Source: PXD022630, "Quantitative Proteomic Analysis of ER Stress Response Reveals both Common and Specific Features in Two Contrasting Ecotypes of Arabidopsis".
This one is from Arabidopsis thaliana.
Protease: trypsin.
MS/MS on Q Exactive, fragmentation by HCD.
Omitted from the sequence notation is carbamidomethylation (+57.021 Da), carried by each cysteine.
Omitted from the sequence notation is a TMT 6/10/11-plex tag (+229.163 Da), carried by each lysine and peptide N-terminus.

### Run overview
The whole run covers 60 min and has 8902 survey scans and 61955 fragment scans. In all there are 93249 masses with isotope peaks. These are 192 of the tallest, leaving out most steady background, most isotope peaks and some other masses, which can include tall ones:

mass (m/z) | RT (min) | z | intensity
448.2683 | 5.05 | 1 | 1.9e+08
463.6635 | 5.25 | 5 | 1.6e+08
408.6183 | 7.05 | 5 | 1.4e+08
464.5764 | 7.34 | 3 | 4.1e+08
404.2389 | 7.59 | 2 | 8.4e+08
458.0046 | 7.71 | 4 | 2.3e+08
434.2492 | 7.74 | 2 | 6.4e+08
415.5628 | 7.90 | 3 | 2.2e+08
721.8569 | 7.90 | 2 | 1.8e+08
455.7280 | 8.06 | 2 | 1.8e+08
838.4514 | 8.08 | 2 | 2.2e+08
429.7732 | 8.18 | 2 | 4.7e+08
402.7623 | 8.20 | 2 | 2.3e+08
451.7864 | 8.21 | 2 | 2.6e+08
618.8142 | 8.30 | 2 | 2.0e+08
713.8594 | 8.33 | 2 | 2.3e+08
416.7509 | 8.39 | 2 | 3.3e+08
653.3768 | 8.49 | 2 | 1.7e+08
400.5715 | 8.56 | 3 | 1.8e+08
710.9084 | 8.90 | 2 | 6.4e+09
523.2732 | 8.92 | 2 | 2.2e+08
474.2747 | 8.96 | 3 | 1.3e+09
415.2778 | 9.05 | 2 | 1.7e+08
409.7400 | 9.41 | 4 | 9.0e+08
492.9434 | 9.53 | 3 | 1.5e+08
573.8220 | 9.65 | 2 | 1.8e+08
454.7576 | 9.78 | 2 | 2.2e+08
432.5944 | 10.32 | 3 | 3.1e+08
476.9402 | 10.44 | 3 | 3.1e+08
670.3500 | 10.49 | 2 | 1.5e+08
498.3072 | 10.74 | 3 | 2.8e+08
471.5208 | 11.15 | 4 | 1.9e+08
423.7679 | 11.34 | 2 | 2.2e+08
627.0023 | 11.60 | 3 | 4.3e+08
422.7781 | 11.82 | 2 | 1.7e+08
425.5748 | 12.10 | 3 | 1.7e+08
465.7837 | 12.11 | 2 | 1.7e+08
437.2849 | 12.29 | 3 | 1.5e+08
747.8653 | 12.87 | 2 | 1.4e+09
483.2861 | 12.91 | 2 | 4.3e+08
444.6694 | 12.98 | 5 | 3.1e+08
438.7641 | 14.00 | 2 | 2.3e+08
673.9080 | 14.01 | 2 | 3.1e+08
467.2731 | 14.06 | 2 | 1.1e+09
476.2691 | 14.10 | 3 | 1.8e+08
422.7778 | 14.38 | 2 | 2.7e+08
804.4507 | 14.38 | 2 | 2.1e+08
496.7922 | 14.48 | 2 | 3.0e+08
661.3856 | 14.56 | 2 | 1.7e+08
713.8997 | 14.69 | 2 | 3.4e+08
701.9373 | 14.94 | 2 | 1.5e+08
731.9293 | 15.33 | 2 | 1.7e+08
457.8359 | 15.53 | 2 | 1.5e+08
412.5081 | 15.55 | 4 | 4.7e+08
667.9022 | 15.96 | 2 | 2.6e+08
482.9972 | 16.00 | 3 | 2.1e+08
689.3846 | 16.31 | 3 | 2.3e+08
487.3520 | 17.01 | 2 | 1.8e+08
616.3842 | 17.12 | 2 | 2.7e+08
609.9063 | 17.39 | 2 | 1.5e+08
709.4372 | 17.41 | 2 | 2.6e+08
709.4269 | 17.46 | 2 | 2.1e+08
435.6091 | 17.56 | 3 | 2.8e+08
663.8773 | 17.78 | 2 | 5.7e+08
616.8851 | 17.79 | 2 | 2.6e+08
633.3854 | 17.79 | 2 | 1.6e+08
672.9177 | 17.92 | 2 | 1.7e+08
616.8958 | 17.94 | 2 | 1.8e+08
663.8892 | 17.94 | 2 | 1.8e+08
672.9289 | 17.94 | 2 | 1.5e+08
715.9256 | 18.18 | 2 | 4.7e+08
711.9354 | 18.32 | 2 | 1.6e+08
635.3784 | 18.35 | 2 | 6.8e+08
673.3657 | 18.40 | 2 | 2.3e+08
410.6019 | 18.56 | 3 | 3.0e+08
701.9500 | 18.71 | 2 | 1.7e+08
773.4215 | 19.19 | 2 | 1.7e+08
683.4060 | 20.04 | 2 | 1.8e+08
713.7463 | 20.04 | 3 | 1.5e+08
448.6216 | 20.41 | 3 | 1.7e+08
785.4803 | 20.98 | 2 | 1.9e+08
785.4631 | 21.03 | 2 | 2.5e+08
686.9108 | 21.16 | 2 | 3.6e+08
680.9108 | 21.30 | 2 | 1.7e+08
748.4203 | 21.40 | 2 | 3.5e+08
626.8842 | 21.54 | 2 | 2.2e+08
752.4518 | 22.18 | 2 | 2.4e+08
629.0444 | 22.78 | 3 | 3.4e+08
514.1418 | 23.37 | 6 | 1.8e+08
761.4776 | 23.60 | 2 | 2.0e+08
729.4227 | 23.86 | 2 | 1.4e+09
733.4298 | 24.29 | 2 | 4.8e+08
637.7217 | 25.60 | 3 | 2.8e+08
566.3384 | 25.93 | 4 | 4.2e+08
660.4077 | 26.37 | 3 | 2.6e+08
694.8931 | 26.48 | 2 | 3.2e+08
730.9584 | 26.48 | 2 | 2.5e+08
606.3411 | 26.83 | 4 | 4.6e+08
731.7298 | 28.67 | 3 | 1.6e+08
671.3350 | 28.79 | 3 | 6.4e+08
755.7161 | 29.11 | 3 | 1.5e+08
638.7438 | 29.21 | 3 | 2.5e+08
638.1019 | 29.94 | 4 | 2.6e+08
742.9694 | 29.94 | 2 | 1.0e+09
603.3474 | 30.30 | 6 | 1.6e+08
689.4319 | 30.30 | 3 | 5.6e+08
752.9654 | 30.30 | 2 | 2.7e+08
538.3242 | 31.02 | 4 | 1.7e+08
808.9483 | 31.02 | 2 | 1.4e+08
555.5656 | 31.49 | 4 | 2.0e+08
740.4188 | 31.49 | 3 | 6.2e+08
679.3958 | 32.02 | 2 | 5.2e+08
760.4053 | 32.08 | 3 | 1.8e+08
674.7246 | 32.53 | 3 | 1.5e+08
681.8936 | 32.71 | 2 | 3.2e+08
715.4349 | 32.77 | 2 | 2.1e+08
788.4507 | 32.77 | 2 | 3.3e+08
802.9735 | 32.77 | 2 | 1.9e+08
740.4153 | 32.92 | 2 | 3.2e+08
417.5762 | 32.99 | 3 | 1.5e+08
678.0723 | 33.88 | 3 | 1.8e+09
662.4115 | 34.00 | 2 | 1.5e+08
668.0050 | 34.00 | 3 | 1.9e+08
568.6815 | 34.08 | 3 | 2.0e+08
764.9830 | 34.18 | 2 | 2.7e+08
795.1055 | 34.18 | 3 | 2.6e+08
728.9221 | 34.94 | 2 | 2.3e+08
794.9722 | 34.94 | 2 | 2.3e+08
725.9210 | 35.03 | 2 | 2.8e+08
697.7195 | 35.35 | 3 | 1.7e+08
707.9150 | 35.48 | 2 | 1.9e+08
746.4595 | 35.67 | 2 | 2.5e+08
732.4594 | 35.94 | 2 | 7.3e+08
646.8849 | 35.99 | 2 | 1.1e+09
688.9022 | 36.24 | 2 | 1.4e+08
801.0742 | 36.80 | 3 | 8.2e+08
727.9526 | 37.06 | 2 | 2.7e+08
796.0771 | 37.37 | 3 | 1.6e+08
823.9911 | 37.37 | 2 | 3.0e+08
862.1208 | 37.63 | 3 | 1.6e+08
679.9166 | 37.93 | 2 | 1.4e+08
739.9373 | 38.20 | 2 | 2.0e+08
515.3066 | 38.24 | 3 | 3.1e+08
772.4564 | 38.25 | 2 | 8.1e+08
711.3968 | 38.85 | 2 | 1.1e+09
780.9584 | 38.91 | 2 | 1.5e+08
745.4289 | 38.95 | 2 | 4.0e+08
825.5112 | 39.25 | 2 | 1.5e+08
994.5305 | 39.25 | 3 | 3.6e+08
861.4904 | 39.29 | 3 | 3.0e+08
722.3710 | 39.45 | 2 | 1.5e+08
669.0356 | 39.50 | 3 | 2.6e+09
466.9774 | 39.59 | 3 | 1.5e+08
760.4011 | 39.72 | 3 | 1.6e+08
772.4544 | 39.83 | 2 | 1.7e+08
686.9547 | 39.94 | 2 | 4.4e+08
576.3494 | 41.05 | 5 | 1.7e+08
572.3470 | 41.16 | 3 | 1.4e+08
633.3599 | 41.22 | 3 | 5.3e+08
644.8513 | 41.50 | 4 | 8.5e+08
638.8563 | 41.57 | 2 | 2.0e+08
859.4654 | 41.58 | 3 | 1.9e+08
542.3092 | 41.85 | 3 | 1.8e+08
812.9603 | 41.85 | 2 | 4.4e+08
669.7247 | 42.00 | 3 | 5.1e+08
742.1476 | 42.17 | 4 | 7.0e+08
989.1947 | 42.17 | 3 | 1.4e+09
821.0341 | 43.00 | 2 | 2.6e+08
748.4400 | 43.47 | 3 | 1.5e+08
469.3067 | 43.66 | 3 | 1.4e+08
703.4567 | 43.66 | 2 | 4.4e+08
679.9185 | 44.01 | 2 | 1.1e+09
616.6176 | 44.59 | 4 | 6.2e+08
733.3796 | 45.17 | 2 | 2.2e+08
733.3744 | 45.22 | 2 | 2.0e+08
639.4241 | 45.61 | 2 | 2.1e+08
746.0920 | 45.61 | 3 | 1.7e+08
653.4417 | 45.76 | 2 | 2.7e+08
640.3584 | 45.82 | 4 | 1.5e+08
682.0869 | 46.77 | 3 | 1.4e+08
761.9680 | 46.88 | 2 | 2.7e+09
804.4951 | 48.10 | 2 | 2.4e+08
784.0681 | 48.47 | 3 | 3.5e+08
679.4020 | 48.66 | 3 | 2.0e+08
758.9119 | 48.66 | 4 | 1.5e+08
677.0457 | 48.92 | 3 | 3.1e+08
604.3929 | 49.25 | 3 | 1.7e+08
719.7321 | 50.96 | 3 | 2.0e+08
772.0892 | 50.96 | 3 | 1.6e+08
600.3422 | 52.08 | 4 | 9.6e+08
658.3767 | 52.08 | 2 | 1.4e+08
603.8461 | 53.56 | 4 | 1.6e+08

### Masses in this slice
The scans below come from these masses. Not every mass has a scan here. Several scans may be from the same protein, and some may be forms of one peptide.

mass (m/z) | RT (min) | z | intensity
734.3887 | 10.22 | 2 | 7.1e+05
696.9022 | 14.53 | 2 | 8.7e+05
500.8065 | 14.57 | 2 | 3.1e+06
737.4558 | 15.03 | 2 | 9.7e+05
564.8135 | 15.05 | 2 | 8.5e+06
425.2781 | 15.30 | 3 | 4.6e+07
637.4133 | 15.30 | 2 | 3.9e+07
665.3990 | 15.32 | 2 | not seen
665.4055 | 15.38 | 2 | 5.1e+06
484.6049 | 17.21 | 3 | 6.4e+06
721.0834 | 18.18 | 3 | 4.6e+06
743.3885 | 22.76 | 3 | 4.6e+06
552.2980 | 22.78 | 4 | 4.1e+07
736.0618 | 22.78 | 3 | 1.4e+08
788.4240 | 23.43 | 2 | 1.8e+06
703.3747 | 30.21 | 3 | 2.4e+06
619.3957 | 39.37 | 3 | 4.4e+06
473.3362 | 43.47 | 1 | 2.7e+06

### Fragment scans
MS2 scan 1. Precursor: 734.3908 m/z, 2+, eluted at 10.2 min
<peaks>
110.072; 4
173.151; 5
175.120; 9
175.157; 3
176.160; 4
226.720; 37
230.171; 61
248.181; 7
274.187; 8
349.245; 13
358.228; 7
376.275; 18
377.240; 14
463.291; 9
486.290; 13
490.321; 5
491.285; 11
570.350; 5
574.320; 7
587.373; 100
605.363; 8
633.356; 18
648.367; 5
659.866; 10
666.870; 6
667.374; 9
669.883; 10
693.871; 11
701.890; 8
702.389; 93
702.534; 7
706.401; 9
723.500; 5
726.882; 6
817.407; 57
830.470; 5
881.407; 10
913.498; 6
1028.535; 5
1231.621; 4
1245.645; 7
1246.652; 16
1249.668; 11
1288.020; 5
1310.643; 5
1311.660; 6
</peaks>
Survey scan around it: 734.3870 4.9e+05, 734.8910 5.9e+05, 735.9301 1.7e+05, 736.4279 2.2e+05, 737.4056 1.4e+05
Proposed sequence: FNM[Oxidation]QDPNK (confidence 0.99)
Source protein: Glutamate--tRNA ligase, cytoplasmic (At5g26710, O82462)
Annotated peaks: 230.171 -> cleaved tag; 349.245 -> a1; 376.275 -> y1; 377.240 -> b1; 463.291 -> a2; 490.321 -> y2; 491.285 -> b2; 570.350 -> y3-NH3; 574.320 -> b3-CH4SO; 587.373 -> y3; 702.389 -> b4-CH4SO; 817.407 -> b5-CH4SO; 830.470 -> y5; 881.407 -> b5; 913.498 -> y6-CH4SO

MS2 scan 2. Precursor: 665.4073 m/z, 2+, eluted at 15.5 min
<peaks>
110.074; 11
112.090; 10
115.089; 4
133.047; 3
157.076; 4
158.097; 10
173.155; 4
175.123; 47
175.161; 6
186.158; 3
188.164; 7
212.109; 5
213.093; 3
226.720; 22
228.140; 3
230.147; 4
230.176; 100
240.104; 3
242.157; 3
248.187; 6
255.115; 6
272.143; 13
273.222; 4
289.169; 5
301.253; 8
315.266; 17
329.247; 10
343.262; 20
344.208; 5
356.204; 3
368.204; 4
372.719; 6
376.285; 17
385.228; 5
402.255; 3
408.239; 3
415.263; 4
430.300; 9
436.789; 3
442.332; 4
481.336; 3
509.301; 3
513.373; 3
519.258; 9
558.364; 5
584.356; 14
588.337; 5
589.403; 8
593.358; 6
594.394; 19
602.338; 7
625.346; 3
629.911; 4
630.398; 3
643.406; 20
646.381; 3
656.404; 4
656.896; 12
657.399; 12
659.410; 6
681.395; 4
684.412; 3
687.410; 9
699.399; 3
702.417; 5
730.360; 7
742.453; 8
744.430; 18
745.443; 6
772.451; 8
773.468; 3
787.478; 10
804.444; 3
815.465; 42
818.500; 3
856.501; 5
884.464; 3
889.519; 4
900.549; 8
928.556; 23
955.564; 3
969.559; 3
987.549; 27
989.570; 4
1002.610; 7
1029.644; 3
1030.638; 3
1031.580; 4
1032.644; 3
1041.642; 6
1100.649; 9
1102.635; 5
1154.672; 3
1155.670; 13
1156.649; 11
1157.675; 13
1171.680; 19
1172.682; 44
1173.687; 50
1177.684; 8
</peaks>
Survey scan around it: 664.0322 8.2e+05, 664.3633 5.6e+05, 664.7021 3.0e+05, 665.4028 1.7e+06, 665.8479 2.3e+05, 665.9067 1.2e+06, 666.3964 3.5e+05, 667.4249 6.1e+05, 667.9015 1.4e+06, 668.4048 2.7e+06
Proposed sequence: LSQEGAIINR (confidence 0.90)
Source protein: Dihydroorotate dehydrogenase (quinone), mitochondrial (PYRD, P32746)
Annotated peaks: 112.090 -> Imm-R-NH3; 158.097 -> y1-NH3; 175.123 -> y1; 230.176 -> cleaved tag; 242.157 -> int GAI; 272.143 -> y2-NH3; 289.169 -> y2; 315.266 -> a1; 343.262 -> b1; 385.228 -> y3-NH3; 402.255 -> y3; 430.300 -> b2; 558.364 -> b3; 643.406 -> y6; 656.404 -> parent-H2O++; 656.896 -> parent-NH3++; 657.399 -> parent-NH3++ 13C; 659.410 -> a4; 687.410 -> b4; 744.430 -> b5; 745.443 -> b5 13C; 772.451 -> y7; 773.468 -> y7 13C; 787.478 -> a6; 815.465 -> b6; 900.549 -> a7; 928.556 -> b7; 987.549 -> y9; 1041.642 -> b8; 1155.670 -> b9

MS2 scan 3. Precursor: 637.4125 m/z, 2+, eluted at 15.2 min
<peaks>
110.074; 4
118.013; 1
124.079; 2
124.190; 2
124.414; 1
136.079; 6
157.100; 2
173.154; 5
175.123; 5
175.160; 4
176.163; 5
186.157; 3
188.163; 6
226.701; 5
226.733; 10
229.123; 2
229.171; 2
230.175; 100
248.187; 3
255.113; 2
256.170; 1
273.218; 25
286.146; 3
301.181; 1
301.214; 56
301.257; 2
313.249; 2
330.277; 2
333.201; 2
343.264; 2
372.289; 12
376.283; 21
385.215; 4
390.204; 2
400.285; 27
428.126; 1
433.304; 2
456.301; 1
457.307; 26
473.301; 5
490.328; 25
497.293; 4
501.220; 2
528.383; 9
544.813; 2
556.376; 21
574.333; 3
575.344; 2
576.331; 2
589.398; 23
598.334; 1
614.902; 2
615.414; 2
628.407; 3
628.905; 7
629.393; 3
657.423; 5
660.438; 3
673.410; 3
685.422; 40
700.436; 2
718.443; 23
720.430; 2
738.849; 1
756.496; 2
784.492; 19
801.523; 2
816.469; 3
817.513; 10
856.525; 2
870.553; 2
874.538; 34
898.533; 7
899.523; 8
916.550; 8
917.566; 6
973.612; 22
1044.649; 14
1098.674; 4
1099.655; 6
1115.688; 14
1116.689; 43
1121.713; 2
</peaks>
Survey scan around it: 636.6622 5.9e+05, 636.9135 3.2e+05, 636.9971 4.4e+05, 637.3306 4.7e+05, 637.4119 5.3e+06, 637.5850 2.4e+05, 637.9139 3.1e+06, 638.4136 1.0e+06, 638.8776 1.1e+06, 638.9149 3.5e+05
Proposed sequence: AVGVEVNK (confidence 0.99)
Source protein: Large ribosomal subunit protein eL21z/eL21y (RPL21A, Q43291) (or a close relative)
Annotated peaks: 157.100 -> int VG; 229.123 -> int VE; 230.175 -> cleaved tag; 256.170 -> int VGV; 273.218 -> a1; 286.146 -> int GVE; 301.214 -> b1; 372.289 -> a2; 376.283 -> y1; 385.215 -> int VGVE; 400.285 -> b2; 457.307 -> b3; 473.301 -> y2-NH3; 490.328 -> y2; 528.383 -> a4; 556.376 -> b4; 589.398 -> y3; 628.407 -> parent-H2O++; 657.423 -> a5; 685.422 -> b5; 700.436 -> y4-H2O; 718.443 -> y4; 756.496 -> a6; 784.492 -> b6; 817.513 -> y5; 856.525 -> y6-H2O; 870.553 -> a7; 874.538 -> y6; 898.533 -> b7; 973.612 -> y7

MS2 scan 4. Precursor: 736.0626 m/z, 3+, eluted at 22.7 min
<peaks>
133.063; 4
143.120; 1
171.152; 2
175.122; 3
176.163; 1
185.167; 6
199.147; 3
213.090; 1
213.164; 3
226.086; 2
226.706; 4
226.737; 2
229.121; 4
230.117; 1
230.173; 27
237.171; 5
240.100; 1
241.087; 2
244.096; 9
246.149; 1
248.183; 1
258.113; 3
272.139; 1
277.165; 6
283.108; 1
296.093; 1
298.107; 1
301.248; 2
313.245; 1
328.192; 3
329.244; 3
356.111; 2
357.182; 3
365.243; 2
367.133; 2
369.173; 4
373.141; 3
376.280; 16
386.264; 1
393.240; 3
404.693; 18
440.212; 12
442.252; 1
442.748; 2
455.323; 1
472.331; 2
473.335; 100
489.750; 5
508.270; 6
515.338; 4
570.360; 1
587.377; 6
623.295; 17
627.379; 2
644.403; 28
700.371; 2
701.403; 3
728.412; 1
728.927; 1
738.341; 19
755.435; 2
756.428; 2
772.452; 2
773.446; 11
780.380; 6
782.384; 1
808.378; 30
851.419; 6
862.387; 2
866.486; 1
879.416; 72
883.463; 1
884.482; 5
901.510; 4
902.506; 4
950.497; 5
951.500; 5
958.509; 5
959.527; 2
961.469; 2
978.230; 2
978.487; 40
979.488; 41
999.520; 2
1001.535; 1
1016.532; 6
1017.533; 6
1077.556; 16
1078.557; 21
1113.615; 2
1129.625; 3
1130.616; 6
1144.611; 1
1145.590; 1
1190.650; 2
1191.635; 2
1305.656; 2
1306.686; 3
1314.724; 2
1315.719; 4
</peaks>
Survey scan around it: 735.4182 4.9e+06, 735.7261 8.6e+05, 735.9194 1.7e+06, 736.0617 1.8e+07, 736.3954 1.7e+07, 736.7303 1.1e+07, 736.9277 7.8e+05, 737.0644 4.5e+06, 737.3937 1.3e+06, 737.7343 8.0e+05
Proposed sequence: YDDNAAVVIDQEGNPK (confidence 0.99)
Source protein: Large ribosomal subunit protein uL14c (rpl14, P56792)
Annotated peaks: 171.152 -> int VV-CO; 185.167 -> int VI-CO; 199.147 -> int VV; 213.164 -> int VI; 229.121 -> int ID; 230.117 -> int QE-CO; 230.173 -> cleaved tag; 237.171 -> y2++; 240.100 -> int QE-H2O; 244.096 -> int DQ; 258.113 -> int QE; 328.192 -> int VID; 357.182 -> int IDQ; 365.243 -> a1; 373.141 -> int DQE; 376.280 -> y1; 393.240 -> b1; 442.252 -> y6-H2O++; 442.748 -> y6-NH3++; 455.323 -> y2-H2O; 473.335 -> y2; 508.270 -> b2; 570.360 -> y3-NH3; 587.377 -> y3; 623.295 -> b3; 627.379 -> y4-NH3; 644.403 -> y4; 755.435 -> y5-H2O; 756.428 -> y5-NH3; 773.446 -> y5; 780.380 -> a5; 808.378 -> b5; 851.419 -> a6; 862.387 -> b6-NH3; 879.416 -> b6; 884.482 -> y6-NH3; 901.510 -> y6; 950.497 -> a7; 951.500 -> a7 13C; 961.469 -> b7-NH3; 978.487 -> b7; 979.488 -> b7 13C; 999.520 -> y7-NH3; 1016.532 -> y7; 1017.533 -> y7 13C; 1077.556 -> b8; 1078.557 -> b8 13C; 1129.625 -> y8; 1190.650 -> b9; 1191.635 -> b9 13C; 1305.656 -> b10

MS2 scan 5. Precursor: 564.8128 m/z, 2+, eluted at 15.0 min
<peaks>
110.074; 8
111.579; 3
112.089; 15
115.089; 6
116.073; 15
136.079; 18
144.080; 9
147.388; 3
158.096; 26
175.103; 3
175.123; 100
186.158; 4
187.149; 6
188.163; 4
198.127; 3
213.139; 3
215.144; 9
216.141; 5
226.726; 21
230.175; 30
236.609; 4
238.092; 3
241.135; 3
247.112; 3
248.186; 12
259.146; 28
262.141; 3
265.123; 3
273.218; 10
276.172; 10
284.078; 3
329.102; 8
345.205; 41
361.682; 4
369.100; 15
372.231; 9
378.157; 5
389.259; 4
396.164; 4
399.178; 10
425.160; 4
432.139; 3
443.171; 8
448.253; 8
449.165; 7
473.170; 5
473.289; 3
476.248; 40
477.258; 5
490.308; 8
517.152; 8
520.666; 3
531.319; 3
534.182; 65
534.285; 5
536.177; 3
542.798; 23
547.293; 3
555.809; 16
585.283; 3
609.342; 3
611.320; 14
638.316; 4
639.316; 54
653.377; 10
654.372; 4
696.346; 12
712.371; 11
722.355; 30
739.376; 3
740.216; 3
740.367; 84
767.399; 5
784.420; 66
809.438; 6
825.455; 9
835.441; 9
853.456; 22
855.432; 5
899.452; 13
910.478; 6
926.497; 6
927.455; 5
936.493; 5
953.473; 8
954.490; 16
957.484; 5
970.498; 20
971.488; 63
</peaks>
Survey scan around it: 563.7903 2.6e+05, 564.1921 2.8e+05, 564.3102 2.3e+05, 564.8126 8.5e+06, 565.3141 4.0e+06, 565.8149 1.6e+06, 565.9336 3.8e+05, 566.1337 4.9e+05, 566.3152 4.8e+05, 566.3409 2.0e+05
Proposed sequence: DMYTLTR (confidence 0.99)
Source protein: Dihydroorotate dehydrogenase (quinone), mitochondrial (PYRD, P32746)
Annotated peaks: 112.089 -> Imm-R-NH3; 136.079 -> Imm-Y; 158.096 -> y1-NH3; 175.123 -> y1; 187.149 -> int TL-CO; 215.144 -> int TL; 230.175 -> cleaved tag; 247.112 -> int YT-H2O; 259.146 -> y2-NH3; 265.123 -> int YT; 276.172 -> y2; 345.205 -> b1; 372.231 -> y3-NH3; 378.157 -> int MYT-H2O; 389.259 -> y3; 396.164 -> int MYT; 448.253 -> a2; 476.248 -> b2; 477.258 -> b2 13C; 490.308 -> y4; 555.809 -> parent-H2O++; 611.320 -> a3; 639.316 -> b3; 653.377 -> y5; 654.372 -> y5 13C; 712.371 -> a4; 722.355 -> b4-H2O; 740.367 -> b4; 767.399 -> y6-NH3; 784.420 -> y6; 825.455 -> a5; 835.441 -> b5-H2O; 853.456 -> b5; 936.493 -> b6-H2O

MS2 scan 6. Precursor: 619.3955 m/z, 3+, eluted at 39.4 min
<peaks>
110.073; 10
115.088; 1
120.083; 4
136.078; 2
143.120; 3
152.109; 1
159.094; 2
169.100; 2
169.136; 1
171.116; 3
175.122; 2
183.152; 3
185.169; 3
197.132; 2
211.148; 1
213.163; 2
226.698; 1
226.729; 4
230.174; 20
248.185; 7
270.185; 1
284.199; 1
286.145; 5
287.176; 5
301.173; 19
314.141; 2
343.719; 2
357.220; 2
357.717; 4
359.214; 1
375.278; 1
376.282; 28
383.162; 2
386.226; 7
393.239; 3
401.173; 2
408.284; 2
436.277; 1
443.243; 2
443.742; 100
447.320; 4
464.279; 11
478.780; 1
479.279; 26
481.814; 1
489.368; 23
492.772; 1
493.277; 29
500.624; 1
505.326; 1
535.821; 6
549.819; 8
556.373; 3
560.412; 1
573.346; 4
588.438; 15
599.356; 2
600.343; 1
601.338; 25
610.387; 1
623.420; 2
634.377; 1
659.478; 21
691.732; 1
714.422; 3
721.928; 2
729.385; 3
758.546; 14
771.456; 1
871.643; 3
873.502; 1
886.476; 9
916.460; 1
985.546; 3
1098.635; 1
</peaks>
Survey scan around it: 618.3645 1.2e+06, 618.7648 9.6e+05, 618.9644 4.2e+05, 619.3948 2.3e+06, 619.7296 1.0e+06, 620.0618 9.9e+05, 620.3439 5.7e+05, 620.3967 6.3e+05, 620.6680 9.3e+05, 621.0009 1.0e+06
Proposed sequence: YAHIGDVIVAVIK (confidence 0.99)
Source protein: Large ribosomal subunit protein uL14c (rpl14, P56792)
Annotated peaks: 110.073 -> Imm-H; 136.078 -> Imm-Y; 143.120 -> int IG-CO; 171.116 -> int IG; 185.169 -> int VI-CO; 213.163 -> int VI; 230.174 -> cleaved tag; 270.185 -> int VAV; 284.199 -> int IVA; 286.145 -> int IGD; 301.173 -> b3++; 357.717 -> b4++; 376.282 -> y1; 386.226 -> b5++; 393.239 -> b1; 443.742 -> b6++; 464.279 -> b2; 489.368 -> y2; 493.277 -> b7++; 549.819 -> b8++; 573.346 -> a3; 588.438 -> y3; 599.356 -> b9++; 601.338 -> b3; 659.478 -> y4; 714.422 -> b4; 758.546 -> y5; 886.476 -> b6; 985.546 -> b7; 1098.635 -> b8

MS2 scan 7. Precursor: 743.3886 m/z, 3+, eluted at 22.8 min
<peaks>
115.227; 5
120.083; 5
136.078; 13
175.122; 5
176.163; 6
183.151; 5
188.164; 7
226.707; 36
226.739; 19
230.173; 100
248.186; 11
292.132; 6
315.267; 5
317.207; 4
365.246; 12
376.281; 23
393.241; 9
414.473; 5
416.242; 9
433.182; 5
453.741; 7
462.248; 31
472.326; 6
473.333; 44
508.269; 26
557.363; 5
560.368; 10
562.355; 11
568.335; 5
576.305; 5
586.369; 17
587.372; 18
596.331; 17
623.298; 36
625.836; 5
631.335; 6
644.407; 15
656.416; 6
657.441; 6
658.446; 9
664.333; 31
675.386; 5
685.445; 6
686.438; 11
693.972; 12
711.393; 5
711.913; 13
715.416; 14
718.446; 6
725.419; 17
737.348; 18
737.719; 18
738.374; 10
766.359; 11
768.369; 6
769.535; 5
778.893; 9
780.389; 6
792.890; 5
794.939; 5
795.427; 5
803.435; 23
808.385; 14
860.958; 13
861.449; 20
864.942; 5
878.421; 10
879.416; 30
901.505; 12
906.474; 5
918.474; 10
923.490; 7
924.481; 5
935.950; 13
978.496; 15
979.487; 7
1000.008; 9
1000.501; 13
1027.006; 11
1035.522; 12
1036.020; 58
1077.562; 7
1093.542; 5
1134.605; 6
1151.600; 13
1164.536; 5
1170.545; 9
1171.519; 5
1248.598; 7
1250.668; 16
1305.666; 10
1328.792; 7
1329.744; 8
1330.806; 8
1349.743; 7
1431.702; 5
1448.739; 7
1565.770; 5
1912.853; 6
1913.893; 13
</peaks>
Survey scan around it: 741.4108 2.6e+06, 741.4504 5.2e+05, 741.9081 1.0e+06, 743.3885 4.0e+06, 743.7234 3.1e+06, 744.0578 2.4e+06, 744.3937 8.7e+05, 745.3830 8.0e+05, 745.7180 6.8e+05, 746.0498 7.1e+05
Relative to scan 4, the neutral mass is about 21.98 Da heavier. The peaks in common include scan 4's b6, b7, b8, b10, y1, y2, y3 and y4. Moved by the same mass: that scan's y5 to 795.427, y6 to 923.490, y8 to 1151.600.
Proposed sequence: YDDNAAVVIDQEGNPK and a sodium ion in place of a proton (+21.982 Da), position not fixed by the fragments (confidence 0.90)
Source protein: Large ribosomal subunit protein uL14c (rpl14, P56792)
Annotated peaks: 136.078 -> Imm-Y; 230.173 -> cleaved tag; 365.246 -> a1; 376.281 -> y1; 393.241 -> b1; 453.741 -> y6-NH3++; 462.248 -> y6++; 473.333 -> y2; 508.269 -> b2; 576.305 -> y8++; 587.372 -> y3; 623.298 -> b3; 625.836 -> y9++; 644.407 -> y4; 675.386 -> y10++; 737.348 -> b4; 737.719 -> parent-NH3+++; 780.389 -> a5; 794.939 -> y13-NH3++; 795.427 -> y5; 803.435 -> y13++; 808.385 -> b5; 860.958 -> y14++; 861.449 -> y14++ 13C; 879.416 -> b6; 906.474 -> y6-NH3; 918.474 -> y15++; 923.490 -> y6; 924.481 -> y6 13C; 978.496 -> b7; 979.487 -> b7 13C; 1077.562 -> b8; 1134.605 -> y8-NH3; 1151.600 -> y8; 1250.668 -> y9; 1305.666 -> b10; 1349.743 -> y10

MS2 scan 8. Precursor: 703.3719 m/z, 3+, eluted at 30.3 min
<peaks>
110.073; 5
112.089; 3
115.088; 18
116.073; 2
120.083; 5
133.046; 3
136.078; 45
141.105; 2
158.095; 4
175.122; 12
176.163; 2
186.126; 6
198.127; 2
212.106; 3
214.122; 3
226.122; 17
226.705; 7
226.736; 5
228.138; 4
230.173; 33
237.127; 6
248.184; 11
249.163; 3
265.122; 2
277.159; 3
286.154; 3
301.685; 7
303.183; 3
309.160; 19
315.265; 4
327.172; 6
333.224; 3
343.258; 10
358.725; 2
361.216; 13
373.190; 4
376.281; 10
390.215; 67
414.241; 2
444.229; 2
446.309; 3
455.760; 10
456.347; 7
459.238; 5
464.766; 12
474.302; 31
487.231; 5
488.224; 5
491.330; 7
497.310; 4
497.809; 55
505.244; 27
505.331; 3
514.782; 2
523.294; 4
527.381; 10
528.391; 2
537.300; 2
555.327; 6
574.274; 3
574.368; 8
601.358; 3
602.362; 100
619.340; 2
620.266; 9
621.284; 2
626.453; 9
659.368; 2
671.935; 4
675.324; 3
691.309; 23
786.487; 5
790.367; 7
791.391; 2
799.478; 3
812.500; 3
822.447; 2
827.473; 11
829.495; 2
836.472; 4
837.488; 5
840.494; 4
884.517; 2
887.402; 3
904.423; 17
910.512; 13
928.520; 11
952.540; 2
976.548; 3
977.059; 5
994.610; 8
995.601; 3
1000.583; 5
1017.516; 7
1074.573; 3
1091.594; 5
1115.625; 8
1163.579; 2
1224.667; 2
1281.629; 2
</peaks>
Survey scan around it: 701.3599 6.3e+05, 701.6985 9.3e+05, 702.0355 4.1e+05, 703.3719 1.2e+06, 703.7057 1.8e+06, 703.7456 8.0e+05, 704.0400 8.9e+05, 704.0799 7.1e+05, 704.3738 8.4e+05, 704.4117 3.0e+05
Proposed sequence: MIQPQTYLNVADN[Deamidated]SGAR (confidence 0.99)
Source protein: Large ribosomal subunit protein uL14c (rpl14, P56792)
Annotated peaks: 112.089 -> Imm-R-NH3; 136.078 -> Imm-Y; 158.095 -> y1-NH3; 175.122 -> y1; 186.126 -> int NV-CO; 198.127 -> int QP-CO; 214.122 -> int NV; 226.122 -> int QP; 228.138 -> int LN; 230.173 -> cleaved tag; 237.127 -> int TY-CO; 249.163 -> int YL-CO; 265.122 -> int TY; 277.159 -> int YL; 286.154 -> y3-NH3; 303.183 -> y3; 309.160 -> int PQT-H2O; 327.172 -> int PQT; 333.224 -> a1; 361.216 -> b1; 373.190 -> y4-NH3; 390.215 -> y4; 446.309 -> a2; 474.302 -> b2; 487.231 -> y5-H2O; 488.224 -> y5-NH3; 505.244 -> y5; 574.368 -> a3; 602.362 -> b3; 620.266 -> y6; 691.309 -> y7; 799.478 -> a5; 827.473 -> b5; 887.402 -> y9-NH3; 904.423 -> y9; 910.512 -> b6-H2O; 928.520 -> b6; 1017.516 -> y10; 1074.573 -> b7-NH3; 1091.594 -> b7; 1281.629 -> y12

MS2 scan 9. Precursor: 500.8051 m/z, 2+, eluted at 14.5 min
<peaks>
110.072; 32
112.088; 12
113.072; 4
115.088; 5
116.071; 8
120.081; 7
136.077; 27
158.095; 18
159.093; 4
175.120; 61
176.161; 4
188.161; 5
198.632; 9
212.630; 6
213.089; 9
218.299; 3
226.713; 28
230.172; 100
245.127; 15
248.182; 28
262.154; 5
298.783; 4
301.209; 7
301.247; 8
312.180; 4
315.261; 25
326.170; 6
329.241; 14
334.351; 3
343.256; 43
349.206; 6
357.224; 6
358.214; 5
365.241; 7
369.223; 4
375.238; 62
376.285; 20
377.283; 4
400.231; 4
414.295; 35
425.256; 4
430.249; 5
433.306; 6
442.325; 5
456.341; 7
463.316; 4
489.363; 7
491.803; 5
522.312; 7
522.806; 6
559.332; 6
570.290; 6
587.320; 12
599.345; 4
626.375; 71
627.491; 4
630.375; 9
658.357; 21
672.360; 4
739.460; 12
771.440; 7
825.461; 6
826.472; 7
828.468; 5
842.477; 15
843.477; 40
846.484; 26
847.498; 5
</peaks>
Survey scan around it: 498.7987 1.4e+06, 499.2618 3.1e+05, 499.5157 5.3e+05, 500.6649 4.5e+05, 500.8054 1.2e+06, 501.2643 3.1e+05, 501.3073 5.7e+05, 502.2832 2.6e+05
Proposed sequence: IAPDLSR (confidence 0.90)
Source protein: Dihydroorotate dehydrogenase (quinone), mitochondrial (PYRD, P32746)
Annotated peaks: 112.088 -> Imm-R-NH3; 158.095 -> y1-NH3; 175.120 -> y1; 213.089 -> int PD; 230.172 -> cleaved tag; 245.127 -> y2-NH3; 262.154 -> y2; 315.261 -> a1; 326.170 -> int PDL; 343.256 -> b1; 357.224 -> y3-H2O; 358.214 -> y3-NH3; 375.238 -> y3; 414.295 -> b2; 491.803 -> parent-H2O++; 570.290 -> y5-NH3; 587.320 -> y5; 626.375 -> b4; 658.357 -> y6; 739.460 -> b5

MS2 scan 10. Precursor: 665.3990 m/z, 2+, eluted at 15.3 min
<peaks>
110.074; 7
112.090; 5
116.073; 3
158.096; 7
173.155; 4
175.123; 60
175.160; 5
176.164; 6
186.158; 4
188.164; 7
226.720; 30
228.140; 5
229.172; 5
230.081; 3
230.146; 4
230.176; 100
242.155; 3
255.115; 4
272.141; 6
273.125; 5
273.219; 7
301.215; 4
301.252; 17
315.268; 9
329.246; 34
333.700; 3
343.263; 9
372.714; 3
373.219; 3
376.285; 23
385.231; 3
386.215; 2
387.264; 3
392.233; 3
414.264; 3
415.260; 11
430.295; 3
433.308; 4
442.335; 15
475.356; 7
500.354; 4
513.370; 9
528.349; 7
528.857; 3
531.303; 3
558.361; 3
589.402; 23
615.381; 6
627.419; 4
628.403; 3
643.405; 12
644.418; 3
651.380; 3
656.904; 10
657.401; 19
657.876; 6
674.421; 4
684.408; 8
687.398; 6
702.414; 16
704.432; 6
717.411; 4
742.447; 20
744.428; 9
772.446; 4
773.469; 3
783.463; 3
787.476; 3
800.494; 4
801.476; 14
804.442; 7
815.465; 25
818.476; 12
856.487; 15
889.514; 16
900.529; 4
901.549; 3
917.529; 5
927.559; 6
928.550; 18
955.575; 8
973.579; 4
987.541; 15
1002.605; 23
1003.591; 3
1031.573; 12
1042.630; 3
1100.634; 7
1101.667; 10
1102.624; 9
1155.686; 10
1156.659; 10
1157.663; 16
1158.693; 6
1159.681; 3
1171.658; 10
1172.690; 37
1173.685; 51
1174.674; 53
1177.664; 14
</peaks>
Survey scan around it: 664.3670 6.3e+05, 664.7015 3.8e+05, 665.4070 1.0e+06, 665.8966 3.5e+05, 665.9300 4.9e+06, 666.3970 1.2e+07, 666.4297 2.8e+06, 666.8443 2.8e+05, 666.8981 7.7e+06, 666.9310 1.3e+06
The same precursor as scan 2 and at about the same time. The peaks in common include scan 2's b5, b6, b7, b9, y1, y6, y7 and y9.
Proposed sequence: LSQEGAIINR (confidence 0.99)
Source protein: Dihydroorotate dehydrogenase (quinone), mitochondrial (PYRD, P32746)
Annotated peaks: 112.090 -> Imm-R-NH3; 158.096 -> y1-NH3; 175.123 -> y1; 230.176 -> cleaved tag; 272.141 -> y2-NH3; 315.268 -> a1; 343.263 -> b1; 385.231 -> y3-NH3; 430.295 -> b2; 558.361 -> b3; 643.405 -> y6; 644.418 -> y6 13C; 687.398 -> b4; 744.428 -> b5; 772.446 -> y7; 787.476 -> a6; 815.465 -> b6; 928.550 -> b7; 987.541 -> y9; 1155.686 -> b9

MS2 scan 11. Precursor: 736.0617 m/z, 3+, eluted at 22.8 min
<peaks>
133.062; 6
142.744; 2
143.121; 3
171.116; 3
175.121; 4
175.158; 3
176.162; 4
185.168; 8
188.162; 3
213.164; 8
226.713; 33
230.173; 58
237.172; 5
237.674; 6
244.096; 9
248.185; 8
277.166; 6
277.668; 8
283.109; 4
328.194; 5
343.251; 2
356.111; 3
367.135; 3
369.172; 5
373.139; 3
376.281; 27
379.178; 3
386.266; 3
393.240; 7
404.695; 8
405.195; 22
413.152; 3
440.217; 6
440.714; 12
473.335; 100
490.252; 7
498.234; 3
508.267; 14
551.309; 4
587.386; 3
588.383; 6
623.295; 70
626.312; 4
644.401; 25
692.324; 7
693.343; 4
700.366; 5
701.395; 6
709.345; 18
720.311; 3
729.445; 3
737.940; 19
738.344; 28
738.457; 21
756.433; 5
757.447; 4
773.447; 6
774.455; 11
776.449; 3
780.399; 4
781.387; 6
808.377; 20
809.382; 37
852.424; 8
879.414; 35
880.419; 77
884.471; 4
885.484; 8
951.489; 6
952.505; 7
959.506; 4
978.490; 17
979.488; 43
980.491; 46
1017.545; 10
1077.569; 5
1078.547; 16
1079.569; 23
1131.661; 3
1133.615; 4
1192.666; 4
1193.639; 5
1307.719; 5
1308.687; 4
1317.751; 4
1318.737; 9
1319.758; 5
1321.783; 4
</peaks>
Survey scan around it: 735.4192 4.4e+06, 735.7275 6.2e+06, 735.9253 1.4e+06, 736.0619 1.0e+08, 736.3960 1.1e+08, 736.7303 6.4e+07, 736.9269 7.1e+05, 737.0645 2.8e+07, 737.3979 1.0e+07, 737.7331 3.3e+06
The same precursor as scan 4 and at about the same time. Recurring here: scan 4's b7, b8, y1, y2, y2++, y3, y4 and y5.
Proposed sequence: YDDNAAVVIDQEGNPK (confidence 0.99)
Source protein: Large ribosomal subunit protein uL14c (rpl14, P56792)
Annotated peaks: 230.173 -> cleaved tag; 237.172 -> y2++; 328.194 -> int VID; 373.139 -> int DQE; 376.281 -> y1; 393.240 -> b1; 473.335 -> y2; 490.252 -> b2-H2O; 508.267 -> b2; 587.386 -> y3; 623.295 -> b3; 644.401 -> y4; 720.311 -> b4-NH3; 773.447 -> y5; 808.377 -> b5; 879.414 -> b6; 884.471 -> y6-NH3; 978.490 -> b7; 1077.569 -> b8

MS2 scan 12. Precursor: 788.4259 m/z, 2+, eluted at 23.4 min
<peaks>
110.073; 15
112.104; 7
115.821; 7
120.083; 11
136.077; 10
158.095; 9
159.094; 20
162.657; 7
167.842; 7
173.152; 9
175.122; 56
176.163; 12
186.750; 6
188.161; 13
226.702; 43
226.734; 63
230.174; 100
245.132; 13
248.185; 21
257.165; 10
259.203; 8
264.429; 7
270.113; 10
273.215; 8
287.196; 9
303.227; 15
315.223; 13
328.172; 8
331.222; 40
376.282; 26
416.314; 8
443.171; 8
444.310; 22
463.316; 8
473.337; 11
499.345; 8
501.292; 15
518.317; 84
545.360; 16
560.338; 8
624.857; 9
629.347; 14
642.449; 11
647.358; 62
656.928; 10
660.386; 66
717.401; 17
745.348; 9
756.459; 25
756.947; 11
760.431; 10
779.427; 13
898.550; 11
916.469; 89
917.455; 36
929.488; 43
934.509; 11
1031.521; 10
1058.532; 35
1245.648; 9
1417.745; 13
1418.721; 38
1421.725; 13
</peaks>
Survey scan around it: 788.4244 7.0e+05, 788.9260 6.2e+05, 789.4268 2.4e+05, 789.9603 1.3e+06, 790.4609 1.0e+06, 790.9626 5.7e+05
Proposed sequence: TLTDGPDEPFVR (confidence 0.99)
Source protein: Glutamate--tRNA ligase, cytoplasmic (At5g26710, O82462)
Annotated peaks: 120.083 -> Imm-F; 158.095 -> y1-NH3; 175.122 -> y1; 230.174 -> cleaved tag; 245.132 -> int PF; 257.165 -> y2-NH3; 270.113 -> int DGP; 303.227 -> a1; 331.222 -> b1; 416.314 -> a2; 444.310 -> b2; 501.292 -> y4-NH3; 518.317 -> y4; 545.360 -> b3; 629.347 -> y5-H2O; 647.358 -> y5; 660.386 -> b4; 717.401 -> b5; 745.348 -> y6-NH3; 779.427 -> parent-H2O++; 916.469 -> y8; 929.488 -> b7; 1058.532 -> b8; 1245.648 -> y11

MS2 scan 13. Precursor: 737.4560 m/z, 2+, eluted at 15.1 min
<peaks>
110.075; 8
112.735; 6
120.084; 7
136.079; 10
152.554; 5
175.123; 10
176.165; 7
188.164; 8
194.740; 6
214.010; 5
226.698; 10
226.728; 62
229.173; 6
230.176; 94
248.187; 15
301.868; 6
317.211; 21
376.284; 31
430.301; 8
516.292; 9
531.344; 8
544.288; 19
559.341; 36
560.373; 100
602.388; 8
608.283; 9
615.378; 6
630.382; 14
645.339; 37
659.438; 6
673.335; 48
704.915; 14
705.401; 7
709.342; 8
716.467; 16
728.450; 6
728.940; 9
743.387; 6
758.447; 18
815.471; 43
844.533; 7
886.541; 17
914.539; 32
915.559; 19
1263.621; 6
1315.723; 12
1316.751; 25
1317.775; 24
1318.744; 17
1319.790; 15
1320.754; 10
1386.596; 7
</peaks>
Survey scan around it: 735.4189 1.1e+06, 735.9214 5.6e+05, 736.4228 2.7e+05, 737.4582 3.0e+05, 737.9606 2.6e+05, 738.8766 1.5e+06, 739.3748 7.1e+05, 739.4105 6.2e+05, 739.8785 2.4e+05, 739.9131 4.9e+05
Proposed sequence: SLEAQGVPSK (confidence 0.99)
Source protein: hypothetical protein (AT9943_LOCUS6875, A0A7G2ECP8)
Annotated peaks: 230.176 -> cleaved tag; 317.211 -> b1; 376.284 -> y1; 430.301 -> b2; 531.344 -> a3; 559.341 -> b3; 560.373 -> y3; 602.388 -> a4; 630.382 -> b4; 659.438 -> y4; 716.467 -> y5; 728.450 -> parent-H2O++; 728.940 -> parent-NH3++; 758.447 -> b5; 815.471 -> b6; 844.533 -> y6; 886.541 -> a7; 914.539 -> b7; 915.559 -> y7

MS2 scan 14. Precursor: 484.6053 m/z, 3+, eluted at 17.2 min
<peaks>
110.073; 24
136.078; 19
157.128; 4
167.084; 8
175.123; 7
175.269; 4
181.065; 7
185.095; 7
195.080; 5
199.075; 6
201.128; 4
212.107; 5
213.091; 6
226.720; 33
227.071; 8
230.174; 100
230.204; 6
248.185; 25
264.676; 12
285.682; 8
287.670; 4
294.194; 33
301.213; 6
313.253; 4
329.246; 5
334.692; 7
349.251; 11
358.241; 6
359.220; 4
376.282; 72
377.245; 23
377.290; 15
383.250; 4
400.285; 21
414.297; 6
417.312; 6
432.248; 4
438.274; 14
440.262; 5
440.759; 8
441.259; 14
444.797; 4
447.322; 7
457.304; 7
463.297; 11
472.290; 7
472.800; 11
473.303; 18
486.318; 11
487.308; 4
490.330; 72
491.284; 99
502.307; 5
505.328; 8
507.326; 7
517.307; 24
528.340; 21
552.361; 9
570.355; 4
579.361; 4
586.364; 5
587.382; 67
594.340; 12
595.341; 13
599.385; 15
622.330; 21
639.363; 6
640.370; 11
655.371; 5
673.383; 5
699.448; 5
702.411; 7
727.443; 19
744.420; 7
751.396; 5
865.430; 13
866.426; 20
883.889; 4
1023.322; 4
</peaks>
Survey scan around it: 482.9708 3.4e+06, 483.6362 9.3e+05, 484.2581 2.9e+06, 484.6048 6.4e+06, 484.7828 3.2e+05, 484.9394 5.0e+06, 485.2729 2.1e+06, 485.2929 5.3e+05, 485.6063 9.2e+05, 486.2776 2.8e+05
Relative to scan 1, this peptide measures about 15.97 Da lighter. Recurring here: scan 1's b1, y1, y2 and y3. Shifted by that mass: that scan's b5 to 865.430.
Proposed sequence: FNMQDPNK (confidence 0.99)
Source protein: Glutamate--tRNA ligase, cytoplasmic (At5g26710, O82462)
Annotated peaks: 185.095 -> int DP-CO; 212.107 -> int PN; 213.091 -> int DP; 230.174 -> cleaved tag; 285.682 -> y3-NH3++; 294.194 -> y3++; 349.251 -> a1; 376.282 -> y1; 377.245 -> b1; 377.290 -> y1 13C; 463.297 -> a2; 473.303 -> y2-NH3; 490.330 -> y2; 570.355 -> y3-NH3; 587.382 -> y3; 594.340 -> a3; 622.330 -> b3; 702.411 -> y4; 865.430 -> b5

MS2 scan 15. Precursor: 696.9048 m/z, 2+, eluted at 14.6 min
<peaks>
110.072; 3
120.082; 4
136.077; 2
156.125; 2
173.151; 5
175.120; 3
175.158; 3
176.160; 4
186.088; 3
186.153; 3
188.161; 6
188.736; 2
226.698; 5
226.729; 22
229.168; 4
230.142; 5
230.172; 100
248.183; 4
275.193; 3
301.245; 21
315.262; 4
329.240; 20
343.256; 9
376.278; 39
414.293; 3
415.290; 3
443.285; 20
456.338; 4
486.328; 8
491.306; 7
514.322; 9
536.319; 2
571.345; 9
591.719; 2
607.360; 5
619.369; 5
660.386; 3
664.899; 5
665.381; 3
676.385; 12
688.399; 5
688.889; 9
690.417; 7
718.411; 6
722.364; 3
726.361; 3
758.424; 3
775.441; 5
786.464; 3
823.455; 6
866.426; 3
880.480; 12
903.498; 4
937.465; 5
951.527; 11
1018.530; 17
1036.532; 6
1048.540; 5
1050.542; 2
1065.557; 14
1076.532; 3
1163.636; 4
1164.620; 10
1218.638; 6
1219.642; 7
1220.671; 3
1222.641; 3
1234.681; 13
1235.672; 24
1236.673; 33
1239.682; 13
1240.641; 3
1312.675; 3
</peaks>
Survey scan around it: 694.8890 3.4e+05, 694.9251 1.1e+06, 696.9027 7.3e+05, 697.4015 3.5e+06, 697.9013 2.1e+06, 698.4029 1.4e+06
Proposed sequence: unassigned

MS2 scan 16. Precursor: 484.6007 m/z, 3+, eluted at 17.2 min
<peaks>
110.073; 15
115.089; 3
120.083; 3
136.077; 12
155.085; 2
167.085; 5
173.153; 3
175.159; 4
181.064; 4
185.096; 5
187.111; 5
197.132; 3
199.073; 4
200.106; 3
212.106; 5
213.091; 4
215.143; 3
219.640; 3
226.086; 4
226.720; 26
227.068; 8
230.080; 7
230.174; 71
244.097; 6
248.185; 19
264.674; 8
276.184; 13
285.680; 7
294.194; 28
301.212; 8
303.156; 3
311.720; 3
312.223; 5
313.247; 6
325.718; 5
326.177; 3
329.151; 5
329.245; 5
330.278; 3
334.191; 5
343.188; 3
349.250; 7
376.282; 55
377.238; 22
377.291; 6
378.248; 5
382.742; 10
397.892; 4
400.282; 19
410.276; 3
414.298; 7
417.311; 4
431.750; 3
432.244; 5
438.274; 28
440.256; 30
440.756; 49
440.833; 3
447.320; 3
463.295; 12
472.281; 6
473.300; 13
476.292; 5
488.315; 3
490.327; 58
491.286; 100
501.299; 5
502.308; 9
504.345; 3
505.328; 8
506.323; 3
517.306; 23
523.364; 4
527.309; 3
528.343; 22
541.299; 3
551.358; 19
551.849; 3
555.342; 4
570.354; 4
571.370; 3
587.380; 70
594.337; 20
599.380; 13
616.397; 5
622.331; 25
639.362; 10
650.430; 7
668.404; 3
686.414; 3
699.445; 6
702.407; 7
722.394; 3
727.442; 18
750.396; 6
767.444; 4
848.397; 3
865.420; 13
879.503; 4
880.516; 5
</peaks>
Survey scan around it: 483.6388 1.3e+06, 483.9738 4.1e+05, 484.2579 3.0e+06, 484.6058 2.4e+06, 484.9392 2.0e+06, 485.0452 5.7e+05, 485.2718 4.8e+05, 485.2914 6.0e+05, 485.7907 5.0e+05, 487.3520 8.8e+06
Same precursor as scan 14 and at about the same time. The peaks in common include scan 14's b1, b3, b5, y1, y2, y3, y3++ and y4.
Proposed sequence: FNMQDPNK (confidence 0.99)
Source protein: Glutamate--tRNA ligase, cytoplasmic (At5g26710, O82462)
Annotated peaks: 120.083 -> Imm-F; 185.096 -> int DP-CO; 212.106 -> int PN; 213.091 -> int DP; 230.174 -> cleaved tag; 244.097 -> int QD; 285.680 -> y3-NH3++; 294.194 -> y3++; 349.250 -> a1; 376.282 -> y1; 377.238 -> b1; 377.291 -> y1 13C; 378.248 -> b1 13C; 463.295 -> a2; 473.300 -> y2-NH3; 490.327 -> y2; 491.286 -> b2; 570.354 -> y3-NH3; 587.380 -> y3; 594.337 -> a3; 622.331 -> b3; 702.407 -> y4; 722.394 -> a4; 750.396 -> b4; 848.397 -> b5-NH3; 865.420 -> b5

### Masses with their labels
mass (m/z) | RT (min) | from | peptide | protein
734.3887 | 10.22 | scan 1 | FNM[Oxidation]QDPNK | At5g26710
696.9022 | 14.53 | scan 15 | no label | -
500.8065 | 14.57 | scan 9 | IAPDLSR | PYRD
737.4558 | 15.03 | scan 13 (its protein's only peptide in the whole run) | SLEAQGVPSK | hypothetical protein (A0A7G2ECP8) (rests on one peptide)
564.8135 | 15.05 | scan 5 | DMYTLTR | PYRD
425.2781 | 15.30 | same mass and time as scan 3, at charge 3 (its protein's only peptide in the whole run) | AVGVEVNK | RPL21A (or a close relative) (rests on one peptide)
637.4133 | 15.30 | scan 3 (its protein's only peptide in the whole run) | AVGVEVNK | RPL21A (or a close relative) (rests on one peptide)
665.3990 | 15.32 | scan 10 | LSQEGAIINR | PYRD
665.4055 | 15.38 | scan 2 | LSQEGAIINR | PYRD
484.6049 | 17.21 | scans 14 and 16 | FNMQDPNK | At5g26710
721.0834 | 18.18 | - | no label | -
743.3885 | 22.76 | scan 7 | YDDNAAVVIDQEGNPK with a sodium ion in place of a proton (+21.982 Da); the site is not settled | rpl14
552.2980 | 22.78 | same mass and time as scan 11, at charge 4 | YDDNAAVVIDQEGNPK | rpl14
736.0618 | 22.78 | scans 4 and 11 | YDDNAAVVIDQEGNPK | rpl14
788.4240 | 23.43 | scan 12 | TLTDGPDEPFVR | At5g26710
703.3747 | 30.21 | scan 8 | MIQPQTYLNVADN[Deamidated]SGAR | rpl14
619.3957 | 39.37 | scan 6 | YAHIGDVIVAVIK | rpl14
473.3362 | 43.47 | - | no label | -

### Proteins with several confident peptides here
- Scans 1, 12, 14 and 16: 2 peptides of Glutamate--tRNA ligase, cytoplasmic (At5g26710, O82462). These scans cover residues 358-365 and 535-546 of its 719 residues.
- Scans 2, 5, 9 and 10: 3 peptides of Dihydroorotate dehydrogenase (quinone), mitochondrial (PYRD, P32746). These scans cover residues 182-191, 320-326 and 384-390 of its 460 residues.
- Scans 4, 6, 7, 8 and 11: 3 peptides of Large ribosomal subunit protein uL14c (rpl14, P56792). These scans cover residues 1-17, 32-44 and 79-94 of its 122 residues.